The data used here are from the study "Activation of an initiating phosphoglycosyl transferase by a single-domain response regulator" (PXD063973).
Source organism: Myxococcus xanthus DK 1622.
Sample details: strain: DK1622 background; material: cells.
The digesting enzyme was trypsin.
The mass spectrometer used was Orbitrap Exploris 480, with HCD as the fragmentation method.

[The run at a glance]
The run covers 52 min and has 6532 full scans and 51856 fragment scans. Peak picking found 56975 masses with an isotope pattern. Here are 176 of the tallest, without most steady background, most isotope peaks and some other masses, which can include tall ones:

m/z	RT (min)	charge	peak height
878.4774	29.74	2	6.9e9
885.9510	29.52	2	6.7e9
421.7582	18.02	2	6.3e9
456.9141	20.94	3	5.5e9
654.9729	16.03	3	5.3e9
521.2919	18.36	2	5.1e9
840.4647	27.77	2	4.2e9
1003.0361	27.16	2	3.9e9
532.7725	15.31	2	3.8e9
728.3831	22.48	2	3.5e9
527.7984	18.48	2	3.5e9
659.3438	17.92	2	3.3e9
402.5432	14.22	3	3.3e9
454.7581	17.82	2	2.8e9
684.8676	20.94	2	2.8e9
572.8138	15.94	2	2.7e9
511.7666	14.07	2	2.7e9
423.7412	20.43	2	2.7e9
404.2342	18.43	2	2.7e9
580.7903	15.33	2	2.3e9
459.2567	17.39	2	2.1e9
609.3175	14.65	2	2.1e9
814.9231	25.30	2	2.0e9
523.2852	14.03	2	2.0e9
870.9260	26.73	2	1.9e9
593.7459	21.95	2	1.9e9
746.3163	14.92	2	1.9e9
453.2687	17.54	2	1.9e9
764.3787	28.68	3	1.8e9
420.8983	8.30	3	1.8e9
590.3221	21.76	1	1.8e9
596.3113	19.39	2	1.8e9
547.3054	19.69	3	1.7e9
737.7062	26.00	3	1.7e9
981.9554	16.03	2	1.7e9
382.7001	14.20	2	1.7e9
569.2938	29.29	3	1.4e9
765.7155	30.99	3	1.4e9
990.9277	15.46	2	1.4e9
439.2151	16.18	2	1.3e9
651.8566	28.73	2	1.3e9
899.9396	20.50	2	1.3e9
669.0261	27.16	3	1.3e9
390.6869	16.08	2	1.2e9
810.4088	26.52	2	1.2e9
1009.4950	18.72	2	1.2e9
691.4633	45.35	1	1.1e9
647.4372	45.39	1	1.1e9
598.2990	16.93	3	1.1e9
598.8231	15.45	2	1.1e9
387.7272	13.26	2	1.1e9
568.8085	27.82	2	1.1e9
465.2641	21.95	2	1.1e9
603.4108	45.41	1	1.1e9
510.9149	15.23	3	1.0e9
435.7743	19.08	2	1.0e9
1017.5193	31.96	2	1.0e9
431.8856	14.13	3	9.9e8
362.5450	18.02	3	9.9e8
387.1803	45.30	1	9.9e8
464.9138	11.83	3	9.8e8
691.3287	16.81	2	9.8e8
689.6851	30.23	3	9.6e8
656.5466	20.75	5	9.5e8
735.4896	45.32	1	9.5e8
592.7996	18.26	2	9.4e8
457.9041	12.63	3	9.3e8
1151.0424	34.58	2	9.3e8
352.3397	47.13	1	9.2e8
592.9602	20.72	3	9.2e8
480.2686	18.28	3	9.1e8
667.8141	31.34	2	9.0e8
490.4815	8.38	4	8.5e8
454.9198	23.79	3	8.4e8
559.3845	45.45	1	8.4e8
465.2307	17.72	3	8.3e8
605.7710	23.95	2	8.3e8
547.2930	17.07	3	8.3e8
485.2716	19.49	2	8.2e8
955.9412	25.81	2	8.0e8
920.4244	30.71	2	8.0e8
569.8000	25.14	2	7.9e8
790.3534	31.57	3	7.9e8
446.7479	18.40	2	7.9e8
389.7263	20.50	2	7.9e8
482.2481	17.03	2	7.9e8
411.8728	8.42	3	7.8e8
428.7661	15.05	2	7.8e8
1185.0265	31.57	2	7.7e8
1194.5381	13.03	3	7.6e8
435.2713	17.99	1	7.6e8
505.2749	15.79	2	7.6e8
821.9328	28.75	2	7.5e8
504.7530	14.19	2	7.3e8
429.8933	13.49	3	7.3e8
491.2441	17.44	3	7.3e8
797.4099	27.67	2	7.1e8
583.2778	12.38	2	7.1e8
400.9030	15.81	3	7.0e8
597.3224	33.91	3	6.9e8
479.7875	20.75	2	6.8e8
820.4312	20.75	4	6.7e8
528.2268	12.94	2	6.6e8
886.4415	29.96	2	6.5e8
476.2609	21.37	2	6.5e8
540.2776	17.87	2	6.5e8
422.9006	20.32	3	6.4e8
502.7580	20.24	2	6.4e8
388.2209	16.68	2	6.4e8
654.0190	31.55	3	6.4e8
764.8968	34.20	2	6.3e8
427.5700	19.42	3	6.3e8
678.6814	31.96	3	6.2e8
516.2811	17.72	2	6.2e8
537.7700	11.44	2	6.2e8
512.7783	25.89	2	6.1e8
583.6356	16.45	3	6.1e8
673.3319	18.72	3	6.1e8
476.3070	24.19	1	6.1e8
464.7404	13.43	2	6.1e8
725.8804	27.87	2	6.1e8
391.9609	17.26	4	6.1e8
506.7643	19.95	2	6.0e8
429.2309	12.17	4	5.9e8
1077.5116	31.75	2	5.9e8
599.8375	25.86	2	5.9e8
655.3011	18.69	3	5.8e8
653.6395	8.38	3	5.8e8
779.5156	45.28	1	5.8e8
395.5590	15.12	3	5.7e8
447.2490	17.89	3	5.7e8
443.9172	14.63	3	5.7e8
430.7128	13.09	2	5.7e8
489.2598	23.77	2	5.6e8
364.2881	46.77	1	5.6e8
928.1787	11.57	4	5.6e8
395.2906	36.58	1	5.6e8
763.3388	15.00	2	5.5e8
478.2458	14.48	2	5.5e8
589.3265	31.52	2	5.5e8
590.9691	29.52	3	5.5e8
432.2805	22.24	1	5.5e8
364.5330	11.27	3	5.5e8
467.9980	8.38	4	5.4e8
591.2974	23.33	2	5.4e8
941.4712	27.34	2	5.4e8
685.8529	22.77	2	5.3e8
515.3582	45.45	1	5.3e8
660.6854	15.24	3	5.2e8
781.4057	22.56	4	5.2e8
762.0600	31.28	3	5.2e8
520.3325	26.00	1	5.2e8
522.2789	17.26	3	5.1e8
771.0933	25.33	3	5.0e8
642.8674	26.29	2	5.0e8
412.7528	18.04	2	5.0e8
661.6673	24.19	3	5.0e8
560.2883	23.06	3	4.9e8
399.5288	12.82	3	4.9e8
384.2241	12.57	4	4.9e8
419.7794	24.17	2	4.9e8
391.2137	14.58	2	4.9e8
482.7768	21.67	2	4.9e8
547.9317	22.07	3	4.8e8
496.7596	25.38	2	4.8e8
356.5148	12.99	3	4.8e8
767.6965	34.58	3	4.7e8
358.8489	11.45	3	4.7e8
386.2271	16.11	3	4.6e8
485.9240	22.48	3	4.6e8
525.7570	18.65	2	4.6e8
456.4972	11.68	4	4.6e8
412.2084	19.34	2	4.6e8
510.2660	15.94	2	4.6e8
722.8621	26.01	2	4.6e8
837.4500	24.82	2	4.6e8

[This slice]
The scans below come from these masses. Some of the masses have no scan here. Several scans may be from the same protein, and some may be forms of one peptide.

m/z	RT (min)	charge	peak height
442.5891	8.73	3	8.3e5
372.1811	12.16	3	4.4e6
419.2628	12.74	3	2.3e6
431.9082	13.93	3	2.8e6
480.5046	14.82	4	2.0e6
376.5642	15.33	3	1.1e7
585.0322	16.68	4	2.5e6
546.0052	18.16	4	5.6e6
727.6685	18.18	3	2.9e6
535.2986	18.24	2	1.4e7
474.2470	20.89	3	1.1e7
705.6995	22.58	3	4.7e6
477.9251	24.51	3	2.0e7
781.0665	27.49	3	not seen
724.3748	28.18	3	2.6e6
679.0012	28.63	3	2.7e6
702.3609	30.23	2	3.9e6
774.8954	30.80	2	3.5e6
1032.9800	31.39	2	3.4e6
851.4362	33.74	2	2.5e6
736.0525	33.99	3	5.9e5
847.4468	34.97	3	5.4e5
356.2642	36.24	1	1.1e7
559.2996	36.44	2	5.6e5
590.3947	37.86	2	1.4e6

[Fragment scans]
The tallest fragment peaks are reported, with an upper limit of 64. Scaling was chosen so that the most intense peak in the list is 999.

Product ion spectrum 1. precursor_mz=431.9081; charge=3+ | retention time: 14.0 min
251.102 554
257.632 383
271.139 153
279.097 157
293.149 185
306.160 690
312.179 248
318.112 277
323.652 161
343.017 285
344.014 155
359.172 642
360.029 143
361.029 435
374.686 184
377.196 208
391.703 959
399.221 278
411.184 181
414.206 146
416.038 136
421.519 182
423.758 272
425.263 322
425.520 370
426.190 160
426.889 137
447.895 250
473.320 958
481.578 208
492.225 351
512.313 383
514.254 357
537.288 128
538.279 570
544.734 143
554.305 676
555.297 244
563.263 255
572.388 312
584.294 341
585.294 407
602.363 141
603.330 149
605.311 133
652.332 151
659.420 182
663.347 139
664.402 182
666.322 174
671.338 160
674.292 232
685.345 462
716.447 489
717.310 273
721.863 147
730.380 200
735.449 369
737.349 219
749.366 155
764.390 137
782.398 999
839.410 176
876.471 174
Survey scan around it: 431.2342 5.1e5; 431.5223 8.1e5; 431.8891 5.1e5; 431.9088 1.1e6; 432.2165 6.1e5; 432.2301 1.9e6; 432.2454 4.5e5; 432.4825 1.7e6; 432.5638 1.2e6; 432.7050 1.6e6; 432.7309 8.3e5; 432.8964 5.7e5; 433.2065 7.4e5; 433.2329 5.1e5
Candidate peptides:
* LKGGGVPMEIHR, probability 90%
Protein: Dienelactone hydrolase family protein (MXAN_6883, Q1CX75)
Annotation:
m/z 312.179: y2+
m/z 425.263: y3+
m/z 554.305: y4+
m/z 685.345: y5+
m/z 782.398: y6+
m/z 391.703: y6++
m/z 764.390: y6-H2O+
m/z 271.139: int(GGGV)

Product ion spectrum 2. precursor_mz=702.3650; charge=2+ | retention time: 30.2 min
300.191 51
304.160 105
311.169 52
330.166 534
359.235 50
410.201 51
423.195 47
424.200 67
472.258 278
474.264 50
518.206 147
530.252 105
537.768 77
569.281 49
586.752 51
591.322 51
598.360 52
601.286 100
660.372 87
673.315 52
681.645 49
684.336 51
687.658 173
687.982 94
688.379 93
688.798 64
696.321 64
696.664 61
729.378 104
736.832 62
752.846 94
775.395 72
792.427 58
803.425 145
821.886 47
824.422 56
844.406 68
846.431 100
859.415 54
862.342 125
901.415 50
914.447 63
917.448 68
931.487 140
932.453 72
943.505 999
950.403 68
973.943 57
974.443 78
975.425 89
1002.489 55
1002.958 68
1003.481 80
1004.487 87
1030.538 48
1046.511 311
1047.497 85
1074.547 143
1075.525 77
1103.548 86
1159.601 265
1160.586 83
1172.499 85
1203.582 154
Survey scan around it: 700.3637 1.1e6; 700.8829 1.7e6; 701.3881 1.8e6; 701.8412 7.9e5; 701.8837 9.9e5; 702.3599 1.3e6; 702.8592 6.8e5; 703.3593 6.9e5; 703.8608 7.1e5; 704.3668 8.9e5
Candidate peptides:
* MLLDQDTLDALR, probability 90%
Protein: Adventurous gliding motility protein AgmO (agmO, Q1D9B6)
Annotation:
m/z 359.235: y3+
m/z 474.264: y4+
m/z 803.425: y7+
m/z 931.487: y8+
m/z 1046.511: y9+
m/z 1159.601: y10+
m/z 914.447: y8-NH3+

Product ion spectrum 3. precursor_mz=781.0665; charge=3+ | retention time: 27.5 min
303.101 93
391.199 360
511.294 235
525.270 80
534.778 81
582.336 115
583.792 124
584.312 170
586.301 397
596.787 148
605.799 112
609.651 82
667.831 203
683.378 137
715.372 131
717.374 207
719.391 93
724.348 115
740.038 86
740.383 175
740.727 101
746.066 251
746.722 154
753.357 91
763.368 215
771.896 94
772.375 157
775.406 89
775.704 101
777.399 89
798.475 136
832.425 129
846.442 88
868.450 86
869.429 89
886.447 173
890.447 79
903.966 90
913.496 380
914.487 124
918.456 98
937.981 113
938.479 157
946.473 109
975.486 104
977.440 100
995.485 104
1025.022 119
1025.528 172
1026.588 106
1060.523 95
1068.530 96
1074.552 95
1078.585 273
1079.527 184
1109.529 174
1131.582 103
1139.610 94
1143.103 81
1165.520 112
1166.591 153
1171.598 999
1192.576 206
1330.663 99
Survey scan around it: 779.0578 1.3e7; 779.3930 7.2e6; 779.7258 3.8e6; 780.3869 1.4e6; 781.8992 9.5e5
Candidate peptides: unknown

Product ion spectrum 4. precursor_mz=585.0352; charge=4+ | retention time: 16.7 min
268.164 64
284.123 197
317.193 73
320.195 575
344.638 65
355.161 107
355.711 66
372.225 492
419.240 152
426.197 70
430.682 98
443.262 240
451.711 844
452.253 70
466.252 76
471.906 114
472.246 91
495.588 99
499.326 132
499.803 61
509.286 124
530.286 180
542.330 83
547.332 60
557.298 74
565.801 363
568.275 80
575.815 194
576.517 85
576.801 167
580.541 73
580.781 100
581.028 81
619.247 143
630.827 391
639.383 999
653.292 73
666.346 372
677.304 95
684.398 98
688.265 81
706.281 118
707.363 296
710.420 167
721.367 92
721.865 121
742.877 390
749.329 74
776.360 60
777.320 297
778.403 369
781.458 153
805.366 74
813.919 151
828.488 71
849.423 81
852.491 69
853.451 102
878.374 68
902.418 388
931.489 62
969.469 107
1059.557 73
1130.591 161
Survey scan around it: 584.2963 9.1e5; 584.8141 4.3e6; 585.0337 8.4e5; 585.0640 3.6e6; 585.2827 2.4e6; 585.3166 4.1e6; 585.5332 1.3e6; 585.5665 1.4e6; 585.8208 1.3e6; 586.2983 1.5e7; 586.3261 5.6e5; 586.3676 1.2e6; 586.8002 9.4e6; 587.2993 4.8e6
Candidate peptides:
* RSDMESATQAGADGYIHKPFR, probability 90%
Protein: Response regulator (MXAN_5656, Q1D0M9)
Annotation:
m/z 419.240: y3+
m/z 547.332: y4+
m/z 684.398: y5+
m/z 509.286: y8++
m/z 630.827: y11++
m/z 666.346: y12++
m/z 619.247: b5+
m/z 706.281: b6+
m/z 777.320: b7+
m/z 878.374: b8+
m/z 721.367: y13-H2O++
m/z 721.865: y13-NH3++
m/z 688.265: b6-H2O+
m/z 344.638: b6-H2O++
m/z 430.682: b8-H2O++
m/z 749.329: a7+
m/z 580.781: prec-NH3++++
m/z 581.028: prec-NH3++++ iso1

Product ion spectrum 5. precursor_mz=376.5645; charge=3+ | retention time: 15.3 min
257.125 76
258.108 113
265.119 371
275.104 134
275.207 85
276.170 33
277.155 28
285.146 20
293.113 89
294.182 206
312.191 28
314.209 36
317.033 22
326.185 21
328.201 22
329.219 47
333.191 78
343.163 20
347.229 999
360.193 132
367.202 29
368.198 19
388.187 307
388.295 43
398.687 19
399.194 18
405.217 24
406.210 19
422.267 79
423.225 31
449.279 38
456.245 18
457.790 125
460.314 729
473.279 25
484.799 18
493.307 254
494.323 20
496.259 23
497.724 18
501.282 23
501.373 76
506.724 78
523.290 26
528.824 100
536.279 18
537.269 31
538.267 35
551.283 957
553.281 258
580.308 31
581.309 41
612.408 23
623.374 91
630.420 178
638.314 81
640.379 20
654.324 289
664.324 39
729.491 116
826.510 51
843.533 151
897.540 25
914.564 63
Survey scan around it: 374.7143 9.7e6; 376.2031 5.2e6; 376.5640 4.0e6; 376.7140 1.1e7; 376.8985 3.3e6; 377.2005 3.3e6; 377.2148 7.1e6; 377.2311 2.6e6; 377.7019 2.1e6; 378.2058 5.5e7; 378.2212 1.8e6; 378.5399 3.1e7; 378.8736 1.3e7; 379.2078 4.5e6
Candidate peptides:
* AAAANVELLKK, probability 99%
Protein: Uncharacterized protein (MXAN_0572, Q1DET2)
Annotation:
m/z 275.207: y2+
m/z 388.295: y3+
m/z 501.373: y4+
m/z 630.420: y5+
m/z 729.491: y6+
m/z 843.533: y7+
m/z 422.267: y7++
m/z 914.564: y8+
m/z 457.790: y8++
m/z 493.307: y9++
m/z 528.824: y10++
m/z 399.194: b5+
m/z 612.408: y5-H2O+
m/z 826.510: y7-NH3+
m/z 897.540: y8-NH3+
m/z 449.279: y8-NH3++
m/z 484.799: y9-NH3++

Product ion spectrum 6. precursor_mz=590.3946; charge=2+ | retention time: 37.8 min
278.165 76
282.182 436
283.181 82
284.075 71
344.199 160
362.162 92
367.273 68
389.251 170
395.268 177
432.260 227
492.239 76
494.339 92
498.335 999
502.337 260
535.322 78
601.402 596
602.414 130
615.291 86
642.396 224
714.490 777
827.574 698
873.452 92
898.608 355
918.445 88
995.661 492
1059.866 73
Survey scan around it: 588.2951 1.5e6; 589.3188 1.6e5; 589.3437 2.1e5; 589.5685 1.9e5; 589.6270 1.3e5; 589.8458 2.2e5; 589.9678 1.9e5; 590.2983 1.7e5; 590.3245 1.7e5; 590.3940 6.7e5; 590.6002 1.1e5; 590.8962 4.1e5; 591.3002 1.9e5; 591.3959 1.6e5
Candidate peptides:
* IAPAIIVLITR, probability 50%
* LAPAIIVLITR, probability 50%
I/L variants: identical fragment masses.
Protein: NAD-capped RNA hydrolase NudC (nudC, Q1DF24)
Annotation for the leading candidate:
m/z 389.251: y3+
m/z 502.337: y4+
m/z 601.402: y5+
m/z 714.490: y6+
m/z 827.574: y7+
m/z 898.608: y8+
m/z 995.661: y9+
m/z 498.335: y9++
m/z 282.182: b3+
m/z 395.268: int(PAII)

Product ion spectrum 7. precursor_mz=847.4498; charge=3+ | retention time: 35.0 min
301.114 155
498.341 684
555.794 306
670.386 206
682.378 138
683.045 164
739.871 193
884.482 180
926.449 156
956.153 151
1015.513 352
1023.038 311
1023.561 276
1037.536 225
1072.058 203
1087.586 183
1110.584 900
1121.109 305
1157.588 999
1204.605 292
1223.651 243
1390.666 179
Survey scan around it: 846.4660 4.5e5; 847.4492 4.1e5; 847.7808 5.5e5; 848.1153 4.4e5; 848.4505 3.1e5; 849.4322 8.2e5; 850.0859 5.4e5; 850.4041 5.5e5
Candidate peptides:
* ILGNLDDDGYLKLPEVDGDPLIR, probability 90%
Protein: RNA polymerase sigma-54 factor (rpoN, Q1DDF1)
Annotation:
m/z 498.341: y4+
m/z 670.386: y6+
m/z 884.482: y8+
m/z 1110.584: y10+
m/z 555.794: y10++
m/z 1223.651: y11+
m/z 1015.513: y18++
m/z 1072.058: y19++
m/z 1157.588: y21++

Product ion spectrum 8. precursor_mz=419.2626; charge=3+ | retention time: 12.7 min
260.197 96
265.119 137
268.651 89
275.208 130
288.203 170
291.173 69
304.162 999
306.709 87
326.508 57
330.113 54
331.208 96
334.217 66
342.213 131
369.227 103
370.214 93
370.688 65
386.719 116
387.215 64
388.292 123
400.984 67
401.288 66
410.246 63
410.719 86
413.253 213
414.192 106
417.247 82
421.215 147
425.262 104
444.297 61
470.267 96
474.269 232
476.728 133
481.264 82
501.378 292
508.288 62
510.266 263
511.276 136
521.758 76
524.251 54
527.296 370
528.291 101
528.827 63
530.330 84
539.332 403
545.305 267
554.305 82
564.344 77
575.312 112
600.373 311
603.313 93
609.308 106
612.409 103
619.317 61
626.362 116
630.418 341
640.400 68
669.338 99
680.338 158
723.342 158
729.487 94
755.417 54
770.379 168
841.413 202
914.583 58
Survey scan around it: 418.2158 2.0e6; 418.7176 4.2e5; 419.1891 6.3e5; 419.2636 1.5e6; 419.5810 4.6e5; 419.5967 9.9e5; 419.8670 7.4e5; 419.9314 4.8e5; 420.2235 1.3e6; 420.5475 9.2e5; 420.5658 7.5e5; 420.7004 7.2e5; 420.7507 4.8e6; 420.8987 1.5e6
Compared with scan 5, this peptide measures about 128.09 Da heavier. Shared peaks include that scan's y2+, y3+, y4+, y5+, y6+, y8+ and y10++. Shifted by that mass: scan 5's b5+ to 527.296 (b6+ here).
Candidate peptides:
* KAAAANVELLKK, probability 99%
Protein: Uncharacterized protein (MXAN_0572, Q1DET2)
Annotation:
m/z 275.208: y2+
m/z 388.292: y3+
m/z 501.378: y4+
m/z 630.418: y5+
m/z 729.487: y6+
m/z 914.583: y8+
m/z 528.827: y10++
m/z 564.344: y11++
m/z 342.213: b4+
m/z 413.253: b5+
m/z 527.296: b6+
m/z 626.362: b7+
m/z 755.417: b8+
m/z 612.409: y5-H2O+
m/z 306.709: y5-H2O++
m/z 510.266: b6-NH3+

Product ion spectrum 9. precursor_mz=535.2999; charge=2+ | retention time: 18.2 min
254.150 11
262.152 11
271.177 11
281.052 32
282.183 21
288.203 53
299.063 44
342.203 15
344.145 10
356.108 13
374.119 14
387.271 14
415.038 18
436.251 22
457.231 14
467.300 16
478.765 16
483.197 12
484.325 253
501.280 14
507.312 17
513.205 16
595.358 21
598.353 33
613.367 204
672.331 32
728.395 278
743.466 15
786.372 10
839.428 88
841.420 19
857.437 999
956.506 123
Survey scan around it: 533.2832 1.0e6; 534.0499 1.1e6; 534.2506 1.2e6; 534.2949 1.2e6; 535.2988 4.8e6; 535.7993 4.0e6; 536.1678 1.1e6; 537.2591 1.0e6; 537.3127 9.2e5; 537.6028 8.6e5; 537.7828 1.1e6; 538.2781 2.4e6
Candidate peptides:
* LVEDEPVIR, probability 99%
Protein: Response regulator (MXAN_5656, Q1D0M9)
Annotation:
m/z 288.203: y2+
m/z 387.271: y3+
m/z 484.325: y4+
m/z 613.367: y5+
m/z 728.395: y6+
m/z 857.437: y7+
m/z 956.506: y8+
m/z 342.203: b3+
m/z 457.231: b4+
m/z 271.177: y2-NH3+
m/z 467.300: y4-NH3+
m/z 595.358: y5-H2O+
m/z 839.428: y7-H2O+
m/z 344.145: int(VED)
m/z 356.108: int(EDE-H2O)
m/z 374.119: int(EDE)

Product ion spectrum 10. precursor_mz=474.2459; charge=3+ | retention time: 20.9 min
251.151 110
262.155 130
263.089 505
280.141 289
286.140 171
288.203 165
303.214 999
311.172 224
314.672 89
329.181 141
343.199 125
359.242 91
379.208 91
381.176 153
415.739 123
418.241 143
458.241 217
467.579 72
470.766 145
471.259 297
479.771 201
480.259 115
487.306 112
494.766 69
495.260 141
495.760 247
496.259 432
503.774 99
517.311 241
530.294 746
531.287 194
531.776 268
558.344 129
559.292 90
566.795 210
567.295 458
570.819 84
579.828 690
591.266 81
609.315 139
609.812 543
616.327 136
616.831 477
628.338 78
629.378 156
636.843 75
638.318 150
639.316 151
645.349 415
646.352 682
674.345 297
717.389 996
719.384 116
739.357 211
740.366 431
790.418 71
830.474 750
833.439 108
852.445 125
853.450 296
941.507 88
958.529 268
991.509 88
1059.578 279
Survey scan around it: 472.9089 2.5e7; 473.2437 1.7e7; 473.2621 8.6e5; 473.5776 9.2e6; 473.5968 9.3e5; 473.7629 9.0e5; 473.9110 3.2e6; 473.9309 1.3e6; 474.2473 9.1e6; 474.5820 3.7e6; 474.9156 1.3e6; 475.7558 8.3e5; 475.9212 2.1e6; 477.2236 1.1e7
Candidate peptides:
* MMVTQLAEVDKR, probability 99%
Protein: Uncharacterized protein (MXAN_0572, Q1DET2)
Annotation:
m/z 303.214: y2+
m/z 418.241: y3+
m/z 517.311: y4+
m/z 646.352: y5+
m/z 717.389: y6+
m/z 830.474: y7+
m/z 415.739: y7++
m/z 958.529: y8+
m/z 479.771: y8++
m/z 1059.578: y9+
m/z 530.294: y9++
m/z 579.828: y10++
m/z 645.349: y11++
m/z 263.089: b2+
m/z 591.266: b5+
m/z 628.338: y5-H2O+
m/z 314.672: y5-H2O++
m/z 941.507: y8-NH3+
m/z 470.766: y8-H2O++
m/z 471.259: y8-NH3++
m/z 570.819: y10-H2O++
m/z 311.172: int(VTQ-H2O)
m/z 329.181: int(VTQ)
m/z 343.199: int(TQL)

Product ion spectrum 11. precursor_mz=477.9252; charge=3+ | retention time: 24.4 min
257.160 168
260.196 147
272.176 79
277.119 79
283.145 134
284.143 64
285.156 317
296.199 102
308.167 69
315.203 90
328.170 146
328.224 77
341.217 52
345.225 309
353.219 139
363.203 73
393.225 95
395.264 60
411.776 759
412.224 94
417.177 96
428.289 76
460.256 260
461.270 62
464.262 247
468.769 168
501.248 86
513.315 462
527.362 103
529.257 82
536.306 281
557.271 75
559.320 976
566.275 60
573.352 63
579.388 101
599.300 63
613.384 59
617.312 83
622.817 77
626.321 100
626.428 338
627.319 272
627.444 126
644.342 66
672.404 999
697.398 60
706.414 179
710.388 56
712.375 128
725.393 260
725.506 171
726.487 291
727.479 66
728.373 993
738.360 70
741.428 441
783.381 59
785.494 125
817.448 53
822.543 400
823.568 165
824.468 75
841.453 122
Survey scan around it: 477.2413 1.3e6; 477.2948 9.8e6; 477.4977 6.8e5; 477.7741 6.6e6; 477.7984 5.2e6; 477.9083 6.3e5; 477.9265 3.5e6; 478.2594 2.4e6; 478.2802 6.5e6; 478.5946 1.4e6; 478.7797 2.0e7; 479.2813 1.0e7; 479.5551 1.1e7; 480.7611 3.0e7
Candidate peptides:
* YVHTPQGIFELK, probability 90%
Protein: RNA polymerase sigma-54 factor (rpoN, Q1DDF1)
Annotation:
m/z 260.196: y2+
m/z 536.306: y4+
m/z 706.414: y6+
m/z 501.248: b4+
m/z 783.381: b7+
m/z 817.448: y7-NH3+

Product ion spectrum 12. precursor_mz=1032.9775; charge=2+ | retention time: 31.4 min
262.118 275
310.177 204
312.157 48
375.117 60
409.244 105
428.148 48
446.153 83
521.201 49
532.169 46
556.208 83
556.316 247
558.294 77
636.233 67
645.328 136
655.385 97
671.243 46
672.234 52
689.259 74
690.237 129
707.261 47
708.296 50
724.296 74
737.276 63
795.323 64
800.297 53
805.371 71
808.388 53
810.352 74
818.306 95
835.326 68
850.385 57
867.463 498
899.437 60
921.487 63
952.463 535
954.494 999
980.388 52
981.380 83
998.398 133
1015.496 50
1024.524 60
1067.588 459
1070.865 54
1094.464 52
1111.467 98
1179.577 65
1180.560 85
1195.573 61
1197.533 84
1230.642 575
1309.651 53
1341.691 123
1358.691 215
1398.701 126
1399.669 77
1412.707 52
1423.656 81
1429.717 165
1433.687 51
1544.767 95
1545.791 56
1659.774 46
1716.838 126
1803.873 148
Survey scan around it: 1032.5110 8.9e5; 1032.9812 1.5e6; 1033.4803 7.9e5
Candidate peptides:
* NFSGDDAQYISPDVFVYK, probability 99%
Protein: RNA polymerase sigma-54 factor (rpoN, Q1DDF1)
Annotation:
m/z 310.177: y2+
m/z 409.244: y3+
m/z 556.316: y4+
m/z 655.385: y5+
m/z 867.463: y7+
m/z 954.494: y8+
m/z 1067.588: y9+
m/z 1230.642: y10+
m/z 1358.691: y11+
m/z 1429.717: y12+
m/z 1544.767: y13+
m/z 1659.774: y14+
m/z 1716.838: y15+
m/z 1803.873: y16+
m/z 262.118: b2+
m/z 521.201: b5+
m/z 636.233: b6+
m/z 707.261: b7+
m/z 835.326: b8+
m/z 998.398: b9+
m/z 1111.467: b10+
m/z 1341.691: y11-NH3+
m/z 1412.707: y12-NH3+
m/z 850.385: y15-NH3++
m/z 689.259: b7-H2O+
m/z 690.237: b7-NH3+
m/z 818.306: b8-NH3+
m/z 980.388: b9-H2O+
m/z 1094.464: b10-NH3+
m/z 312.157: int(PDV)
m/z 375.117: int(SGDD)
m/z 558.294: int(PDVFV)

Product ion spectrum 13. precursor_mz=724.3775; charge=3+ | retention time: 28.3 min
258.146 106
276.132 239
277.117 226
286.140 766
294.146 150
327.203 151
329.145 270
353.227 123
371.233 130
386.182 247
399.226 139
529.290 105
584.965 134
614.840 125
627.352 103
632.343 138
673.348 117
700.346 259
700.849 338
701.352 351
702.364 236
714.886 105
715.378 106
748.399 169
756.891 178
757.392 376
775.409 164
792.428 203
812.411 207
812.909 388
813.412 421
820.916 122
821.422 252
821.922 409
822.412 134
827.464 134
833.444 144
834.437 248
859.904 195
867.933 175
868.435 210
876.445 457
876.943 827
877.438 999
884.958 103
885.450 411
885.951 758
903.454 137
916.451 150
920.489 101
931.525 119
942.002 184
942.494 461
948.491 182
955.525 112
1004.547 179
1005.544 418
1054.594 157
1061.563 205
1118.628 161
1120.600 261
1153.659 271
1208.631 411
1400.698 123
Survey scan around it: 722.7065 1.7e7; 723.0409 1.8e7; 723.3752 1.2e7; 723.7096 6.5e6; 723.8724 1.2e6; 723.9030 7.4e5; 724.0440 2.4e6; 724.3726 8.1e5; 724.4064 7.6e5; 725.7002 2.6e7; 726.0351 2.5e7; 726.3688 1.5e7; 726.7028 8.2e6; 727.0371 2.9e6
Candidate peptides: unidentified

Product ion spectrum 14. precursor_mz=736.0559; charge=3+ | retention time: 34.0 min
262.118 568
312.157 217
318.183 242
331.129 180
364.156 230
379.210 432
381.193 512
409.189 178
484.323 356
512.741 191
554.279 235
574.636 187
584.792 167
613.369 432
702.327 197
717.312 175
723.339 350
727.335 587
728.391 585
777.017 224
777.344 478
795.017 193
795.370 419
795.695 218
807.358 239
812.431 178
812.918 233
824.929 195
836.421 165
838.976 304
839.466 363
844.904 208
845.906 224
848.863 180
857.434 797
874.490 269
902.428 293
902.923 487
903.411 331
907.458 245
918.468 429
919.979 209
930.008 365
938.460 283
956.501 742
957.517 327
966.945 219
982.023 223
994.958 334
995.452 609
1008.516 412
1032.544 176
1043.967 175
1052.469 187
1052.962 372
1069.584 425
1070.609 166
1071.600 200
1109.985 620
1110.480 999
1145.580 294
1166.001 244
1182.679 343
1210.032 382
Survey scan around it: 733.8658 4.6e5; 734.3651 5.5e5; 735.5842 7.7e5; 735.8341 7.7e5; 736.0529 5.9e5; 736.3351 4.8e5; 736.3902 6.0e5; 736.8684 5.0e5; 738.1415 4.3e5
Compared with scan 9, the neutral mass is about 1136.56 Da heavier. Shared peaks include scan 9's y4+, y5+, y6+, y7+ and y8+.
Candidate peptides:
* AGN[+0.9840]SQAPFHILLVEDEPVIR, probability 90%
Protein: Response regulator (MXAN_5656, Q1D0M9)
Annotation:
m/z 484.323: y4+
m/z 613.369: y5+
m/z 728.391: y6+
m/z 857.434: y7+
m/z 956.501: y8+
m/z 1069.584: y9+
m/z 1182.679: y10+
m/z 838.976: y14++
m/z 874.490: y15++
m/z 982.023: y17++
m/z 331.129: b4+
m/z 512.741: b10++
m/z 930.008: y16-NH3++

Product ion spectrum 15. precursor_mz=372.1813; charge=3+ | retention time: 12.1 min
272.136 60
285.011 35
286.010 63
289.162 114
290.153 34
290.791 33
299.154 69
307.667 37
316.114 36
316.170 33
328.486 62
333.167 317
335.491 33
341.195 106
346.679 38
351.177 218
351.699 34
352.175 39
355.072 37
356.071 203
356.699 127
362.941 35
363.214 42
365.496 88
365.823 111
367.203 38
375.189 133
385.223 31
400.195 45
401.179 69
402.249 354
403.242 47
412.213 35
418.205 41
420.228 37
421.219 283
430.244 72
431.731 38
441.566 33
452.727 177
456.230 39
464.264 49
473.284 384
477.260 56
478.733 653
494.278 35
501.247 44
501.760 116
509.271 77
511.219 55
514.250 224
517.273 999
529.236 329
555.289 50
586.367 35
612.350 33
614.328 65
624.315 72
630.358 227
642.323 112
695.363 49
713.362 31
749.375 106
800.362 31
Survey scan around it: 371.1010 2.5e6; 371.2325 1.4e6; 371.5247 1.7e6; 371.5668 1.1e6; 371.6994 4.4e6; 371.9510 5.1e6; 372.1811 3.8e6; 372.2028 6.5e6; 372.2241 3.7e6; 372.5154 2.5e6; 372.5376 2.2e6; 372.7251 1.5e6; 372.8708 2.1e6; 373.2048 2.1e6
Candidate peptides:
* SADEAFYRR, probability 99%
Protein: Adventurous gliding motility protein AgmO (agmO, Q1D9B6)
Annotation:
m/z 494.278: y3+
m/z 356.699: y5++
m/z 421.219: y6++
m/z 478.733: y7++
m/z 514.250: y8++
m/z 477.260: y3-NH3+
m/z 624.315: y4-NH3+
m/z 695.363: y5-NH3+
m/z 412.213: y6-H2O++
m/z 316.114: int(ADE)
m/z 511.219: int(EAFY)

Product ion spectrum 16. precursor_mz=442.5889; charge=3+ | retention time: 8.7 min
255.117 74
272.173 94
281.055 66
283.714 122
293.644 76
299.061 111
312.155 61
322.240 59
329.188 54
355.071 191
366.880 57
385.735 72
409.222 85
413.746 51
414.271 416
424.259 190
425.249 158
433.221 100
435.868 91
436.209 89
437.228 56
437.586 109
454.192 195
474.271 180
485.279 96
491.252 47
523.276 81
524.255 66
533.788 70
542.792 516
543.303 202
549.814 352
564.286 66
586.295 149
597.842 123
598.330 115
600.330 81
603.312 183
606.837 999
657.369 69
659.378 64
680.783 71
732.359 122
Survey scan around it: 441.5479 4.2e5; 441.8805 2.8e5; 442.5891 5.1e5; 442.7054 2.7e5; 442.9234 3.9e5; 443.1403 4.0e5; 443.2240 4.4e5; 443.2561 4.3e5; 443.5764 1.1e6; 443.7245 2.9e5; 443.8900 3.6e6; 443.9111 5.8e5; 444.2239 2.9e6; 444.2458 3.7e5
Candidate peptides: none found

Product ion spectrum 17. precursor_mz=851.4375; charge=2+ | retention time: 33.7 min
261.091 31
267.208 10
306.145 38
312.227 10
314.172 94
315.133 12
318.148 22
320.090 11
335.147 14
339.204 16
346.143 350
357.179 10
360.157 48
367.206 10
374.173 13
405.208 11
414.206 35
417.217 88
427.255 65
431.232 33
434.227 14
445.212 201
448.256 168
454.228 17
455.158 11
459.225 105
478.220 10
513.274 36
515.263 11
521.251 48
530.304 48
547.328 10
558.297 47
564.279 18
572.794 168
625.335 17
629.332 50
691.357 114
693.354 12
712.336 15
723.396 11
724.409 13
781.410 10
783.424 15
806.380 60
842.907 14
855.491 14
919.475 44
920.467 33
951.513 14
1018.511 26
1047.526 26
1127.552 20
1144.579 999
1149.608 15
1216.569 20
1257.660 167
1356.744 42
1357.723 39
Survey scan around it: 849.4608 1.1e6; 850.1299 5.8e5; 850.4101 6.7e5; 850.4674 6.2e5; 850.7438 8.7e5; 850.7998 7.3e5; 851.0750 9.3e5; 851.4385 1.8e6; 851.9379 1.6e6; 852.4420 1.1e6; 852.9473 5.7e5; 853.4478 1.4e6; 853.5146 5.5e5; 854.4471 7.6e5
Candidate peptides:
* MDVVLPQLDGISVC[+57.0215]R, probability 99%
Protein: Response regulator (MXAN_5656, Q1D0M9)
Annotation:
m/z 335.147: y2+
m/z 521.251: y4+
m/z 691.357: y6+
m/z 806.380: y7+
m/z 919.475: y8+
m/z 1047.526: y9+
m/z 1144.579: y10+
m/z 572.794: y10++
m/z 1257.660: y11+
m/z 629.332: y11++
m/z 1356.744: y12+
m/z 346.143: b3+
m/z 445.212: b4+
m/z 558.297: b5+
m/z 515.263: y9-H2O++
m/z 1127.552: y10-NH3+
m/z 564.279: y10-NH3++
m/z 318.148: a3+
m/z 417.217: a4+
m/z 530.304: a5+
m/z 312.227: int(VVL)
m/z 314.172: int(DVV)
m/z 339.204: int(LPQ)
m/z 357.179: int(QLD)
m/z 427.255: int(DVVL)
m/z 454.228: int(PQLD)

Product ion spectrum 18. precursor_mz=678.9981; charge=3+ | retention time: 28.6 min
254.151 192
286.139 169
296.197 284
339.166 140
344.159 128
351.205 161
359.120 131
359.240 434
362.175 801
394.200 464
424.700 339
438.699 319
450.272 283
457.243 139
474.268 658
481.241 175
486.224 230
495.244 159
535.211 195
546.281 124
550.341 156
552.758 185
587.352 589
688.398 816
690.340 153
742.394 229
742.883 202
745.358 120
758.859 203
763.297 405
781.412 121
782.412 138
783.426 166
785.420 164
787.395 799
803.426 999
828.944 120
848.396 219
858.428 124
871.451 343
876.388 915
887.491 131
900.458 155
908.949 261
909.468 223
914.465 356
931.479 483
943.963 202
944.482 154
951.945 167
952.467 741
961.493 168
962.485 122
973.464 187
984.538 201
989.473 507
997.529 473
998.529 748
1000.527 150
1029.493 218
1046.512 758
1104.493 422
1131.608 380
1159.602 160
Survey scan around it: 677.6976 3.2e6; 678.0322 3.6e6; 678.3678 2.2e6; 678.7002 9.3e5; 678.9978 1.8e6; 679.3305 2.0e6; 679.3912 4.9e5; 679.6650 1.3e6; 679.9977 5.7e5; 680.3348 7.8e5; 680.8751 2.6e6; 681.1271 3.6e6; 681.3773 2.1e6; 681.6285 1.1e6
Relative to scan 2, this peptide measures about 631.26 Da heavier. Shared peaks include that scan's y3+, y4+, y7+, y8+, y9+ and y10+.
Candidate peptides:
* MSC[+57.0215]RPMLLDQDTLDALR, probability 99%
Protein: Adventurous gliding motility protein AgmO (agmO, Q1D9B6)
Annotation:
m/z 359.240: y3+
m/z 474.268: y4+
m/z 587.352: y5+
m/z 688.398: y6+
m/z 803.426: y7+
m/z 931.479: y8+
m/z 1046.512: y9+
m/z 1159.602: y10+
m/z 828.944: y14++
m/z 908.949: y15++
m/z 952.467: y16++
m/z 535.211: b4+
m/z 763.297: b6+
m/z 876.388: b7+
m/z 438.699: b7++
m/z 989.473: b8+
m/z 495.244: b8++
m/z 1104.493: b9+
m/z 552.758: b9++
m/z 457.243: y4-NH3+
m/z 785.420: y7-H2O+
m/z 914.465: y8-NH3+
m/z 1029.493: y9-NH3+
m/z 943.963: y16-NH3++
m/z 848.396: a7+
m/z 359.120: int(DQD)

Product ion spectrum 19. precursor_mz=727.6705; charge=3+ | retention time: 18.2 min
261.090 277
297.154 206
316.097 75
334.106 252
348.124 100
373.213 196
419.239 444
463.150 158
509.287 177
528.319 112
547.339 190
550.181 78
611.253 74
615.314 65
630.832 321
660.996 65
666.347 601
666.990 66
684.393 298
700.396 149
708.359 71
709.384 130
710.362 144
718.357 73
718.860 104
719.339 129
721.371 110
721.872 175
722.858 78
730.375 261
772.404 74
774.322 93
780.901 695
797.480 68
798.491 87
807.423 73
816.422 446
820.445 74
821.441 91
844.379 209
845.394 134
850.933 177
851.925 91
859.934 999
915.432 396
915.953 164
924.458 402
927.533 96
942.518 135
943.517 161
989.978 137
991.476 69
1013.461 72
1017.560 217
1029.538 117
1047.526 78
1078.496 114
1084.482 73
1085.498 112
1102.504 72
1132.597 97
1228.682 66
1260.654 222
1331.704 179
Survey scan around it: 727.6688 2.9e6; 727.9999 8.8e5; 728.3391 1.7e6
Compared with scan 4, the neutral mass is about 156.12 Da lighter. Recurring here: that scan's y3+, y4+, y5+, y8++, y11++ and y12++.
Candidate peptides:
* SDMESATQAGADGYIHKPFR, probability 99%
Protein: Response regulator (MXAN_5656, Q1D0M9)
Annotation:
m/z 419.239: y3+
m/z 547.339: y4+
m/z 684.393: y5+
m/z 797.480: y6+
m/z 1017.560: y8+
m/z 509.287: y8++
m/z 1132.597: y9+
m/z 1260.654: y11+
m/z 630.832: y11++
m/z 1331.704: y12+
m/z 666.347: y12++
m/z 730.375: y13++
m/z 780.901: y14++
m/z 816.422: y15++
m/z 859.934: y16++
m/z 924.458: y17++
m/z 989.978: y18++
m/z 334.106: b3+
m/z 463.150: b4+
m/z 550.181: b5+
m/z 943.517: y7-NH3+
m/z 721.371: y13-H2O++
m/z 721.872: y13-NH3++
m/z 807.423: y15-H2O++
m/z 850.933: y16-H2O++
m/z 915.953: y17-NH3++
m/z 316.097: b3-H2O+
m/z 261.090: int(ME)
m/z 348.124: int(MES)

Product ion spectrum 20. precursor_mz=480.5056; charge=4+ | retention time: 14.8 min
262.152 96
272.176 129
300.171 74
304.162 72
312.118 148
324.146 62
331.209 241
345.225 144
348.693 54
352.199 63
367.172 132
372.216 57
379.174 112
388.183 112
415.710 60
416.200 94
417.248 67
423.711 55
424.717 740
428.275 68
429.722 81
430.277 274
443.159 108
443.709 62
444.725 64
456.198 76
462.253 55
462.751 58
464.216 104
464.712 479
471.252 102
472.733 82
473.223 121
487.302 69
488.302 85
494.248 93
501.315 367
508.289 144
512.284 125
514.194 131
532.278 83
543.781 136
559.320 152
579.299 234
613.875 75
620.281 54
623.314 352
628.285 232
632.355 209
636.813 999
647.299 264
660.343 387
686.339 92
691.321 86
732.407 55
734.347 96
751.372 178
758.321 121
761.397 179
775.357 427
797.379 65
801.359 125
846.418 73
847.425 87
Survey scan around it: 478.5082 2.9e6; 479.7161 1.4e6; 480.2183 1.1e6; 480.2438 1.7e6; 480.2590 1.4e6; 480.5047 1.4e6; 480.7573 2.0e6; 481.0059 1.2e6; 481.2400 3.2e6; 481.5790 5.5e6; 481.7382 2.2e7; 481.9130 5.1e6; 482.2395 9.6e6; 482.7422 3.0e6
Candidate peptides:
* VGKAPDNDVVIDHPTVSR, probability 90%
Protein: Sigma-54 dependent transcriptional regulator, Fis family (MXAN_1345, Q1DCM1)
Annotation:
m/z 262.152: y2+
m/z 559.320: y5+
m/z 348.693: y6++
m/z 462.751: y8++
m/z 512.284: y9++
m/z 797.379: b8+

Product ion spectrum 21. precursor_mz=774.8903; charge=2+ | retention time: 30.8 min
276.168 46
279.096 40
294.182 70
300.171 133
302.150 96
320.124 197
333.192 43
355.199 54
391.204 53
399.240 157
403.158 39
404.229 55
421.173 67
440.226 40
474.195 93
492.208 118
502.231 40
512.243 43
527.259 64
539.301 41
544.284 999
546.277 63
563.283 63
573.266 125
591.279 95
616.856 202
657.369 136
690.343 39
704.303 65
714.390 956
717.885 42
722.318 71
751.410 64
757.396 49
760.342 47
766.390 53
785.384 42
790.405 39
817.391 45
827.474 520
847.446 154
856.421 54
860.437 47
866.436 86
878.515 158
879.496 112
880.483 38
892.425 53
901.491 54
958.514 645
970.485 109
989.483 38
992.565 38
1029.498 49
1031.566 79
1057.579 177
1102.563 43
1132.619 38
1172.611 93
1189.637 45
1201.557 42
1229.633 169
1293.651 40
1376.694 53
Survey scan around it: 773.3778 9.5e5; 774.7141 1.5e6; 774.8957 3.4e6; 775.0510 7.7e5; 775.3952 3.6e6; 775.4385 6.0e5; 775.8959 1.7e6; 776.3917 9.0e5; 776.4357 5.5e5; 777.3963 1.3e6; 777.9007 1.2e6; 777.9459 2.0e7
Candidate peptides:
* ATFGDVMLGIPSGGAR, probability 90%
Protein: 30S ribosomal protein S1 (BHS09_17520, A0AAE6KWN0)
Annotation:
m/z 544.284: y6+
m/z 657.369: y7+
m/z 714.390: y8+
m/z 827.474: y9+
m/z 958.514: y10+
m/z 1057.579: y11+
m/z 1172.611: y12+
m/z 1229.633: y13+
m/z 1376.694: y14+
m/z 492.208: b5+
m/z 591.279: b6+
m/z 722.318: b7+
m/z 892.425: b9+
m/z 1102.563: b11+
m/z 527.259: y6-NH3+
m/z 302.150: b3-H2O+
m/z 474.195: b5-H2O+
m/z 573.266: b6-H2O+
m/z 704.303: b7-H2O+
m/z 817.391: b8-H2O+
m/z 563.283: a6+
m/z 766.390: prec-NH3++
m/z 320.124: int(FGD)
m/z 355.199: int(GIPS)
m/z 421.173: int(TFGD)

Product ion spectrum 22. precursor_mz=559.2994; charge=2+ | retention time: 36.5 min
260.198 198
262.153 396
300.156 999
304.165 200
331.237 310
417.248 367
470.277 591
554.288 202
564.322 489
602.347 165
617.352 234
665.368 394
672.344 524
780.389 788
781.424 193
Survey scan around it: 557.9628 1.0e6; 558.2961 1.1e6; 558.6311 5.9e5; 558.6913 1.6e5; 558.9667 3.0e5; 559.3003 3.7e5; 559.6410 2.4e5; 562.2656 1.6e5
Candidate peptides:
* [-17.0265]-QLIDTFIER, probability 99%
Protein: NAD-capped RNA hydrolase NudC (nudC, Q1DF24)
Annotation:
m/z 304.165: y2+
m/z 417.248: y3+
m/z 564.322: y4+
m/z 665.368: y5+
m/z 780.389: y6+
m/z 554.288: b5+

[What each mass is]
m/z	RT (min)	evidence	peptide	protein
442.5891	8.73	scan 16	not assigned	-
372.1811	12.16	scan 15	SADEAFYRR	agmO
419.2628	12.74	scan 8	KAAAANVELLKK	Uncharacterized protein (Q1DET2)
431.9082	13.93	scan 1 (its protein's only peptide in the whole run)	LKGGGVPMEIHR	Dienelactone hydrolase family protein (Q1CX75) (rests on one peptide)
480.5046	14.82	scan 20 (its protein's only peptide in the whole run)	VGKAPDNDVVIDHPTVSR	Sigma-54 dependent transcriptional regulator, Fis family (Q1DCM1) (rests on one peptide)
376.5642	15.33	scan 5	AAAANVELLKK	Uncharacterized protein (Q1DET2)
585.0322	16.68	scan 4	RSDMESATQAGADGYIHKPFR	Response regulator (Q1D0M9)
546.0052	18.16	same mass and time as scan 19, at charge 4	SDMESATQAGADGYIHKPFR	Response regulator (Q1D0M9)
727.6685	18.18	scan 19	SDMESATQAGADGYIHKPFR	Response regulator (Q1D0M9)
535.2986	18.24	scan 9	LVEDEPVIR	Response regulator (Q1D0M9)
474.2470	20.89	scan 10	MMVTQLAEVDKR	Uncharacterized protein (Q1DET2)
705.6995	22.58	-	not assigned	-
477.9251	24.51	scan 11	YVHTPQGIFELK	rpoN
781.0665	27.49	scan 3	not assigned	-
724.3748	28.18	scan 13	not assigned	-
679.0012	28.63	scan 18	MSC[+57.0215]RPMLLDQDTLDALR	agmO
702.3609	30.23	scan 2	MLLDQDTLDALR	agmO
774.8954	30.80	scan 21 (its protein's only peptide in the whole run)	ATFGDVMLGIPSGGAR	30S ribosomal protein S1 (A0AAE6KWN0) (rests on one peptide)
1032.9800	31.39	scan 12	NFSGDDAQYISPDVFVYK	rpoN
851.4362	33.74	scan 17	MDVVLPQLDGISVC[+57.0215]R	Response regulator (Q1D0M9)
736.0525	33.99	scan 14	AGN[+0.9840]SQAPFHILLVEDEPVIR	Response regulator (Q1D0M9)
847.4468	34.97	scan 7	ILGNLDDDGYLKLPEVDGDPLIR	rpoN
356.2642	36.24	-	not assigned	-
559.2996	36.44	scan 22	[-17.0265]-QLIDTFIER	nudC
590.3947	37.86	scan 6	IAPAIIVLITR (I or L uncertain)	nudC

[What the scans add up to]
- Scans 2, 15 and 18: 3 peptides of Adventurous gliding motility protein AgmO (agmO, Q1D9B6). These scans cover residues 141-166 of its 184 residues.
- Scans 4, 9, 14, 17 and 19: 5 peptides of Response regulator (MXAN_5656, Q1D0M9). These scans cover residues 2-21, 58-72 and 94-114 of its 133 residues.
- Scans 5, 8 and 10: 3 peptides of Uncharacterized protein (MXAN_0572, Q1DET2). These scans cover residues 178-189 and 234-245 of its 276 residues.
- Scans 6 and 22: 2 peptides of NAD-capped RNA hydrolase NudC (nudC, Q1DF24). These scans cover residues 146-156 and 262-270 of its 277 residues.
- Scans 7, 11 and 12: 3 peptides of RNA polymerase sigma-54 factor (rpoN, Q1DDF1). These scans cover residues 169-191, 289-306 and 417-428 of its 505 residues.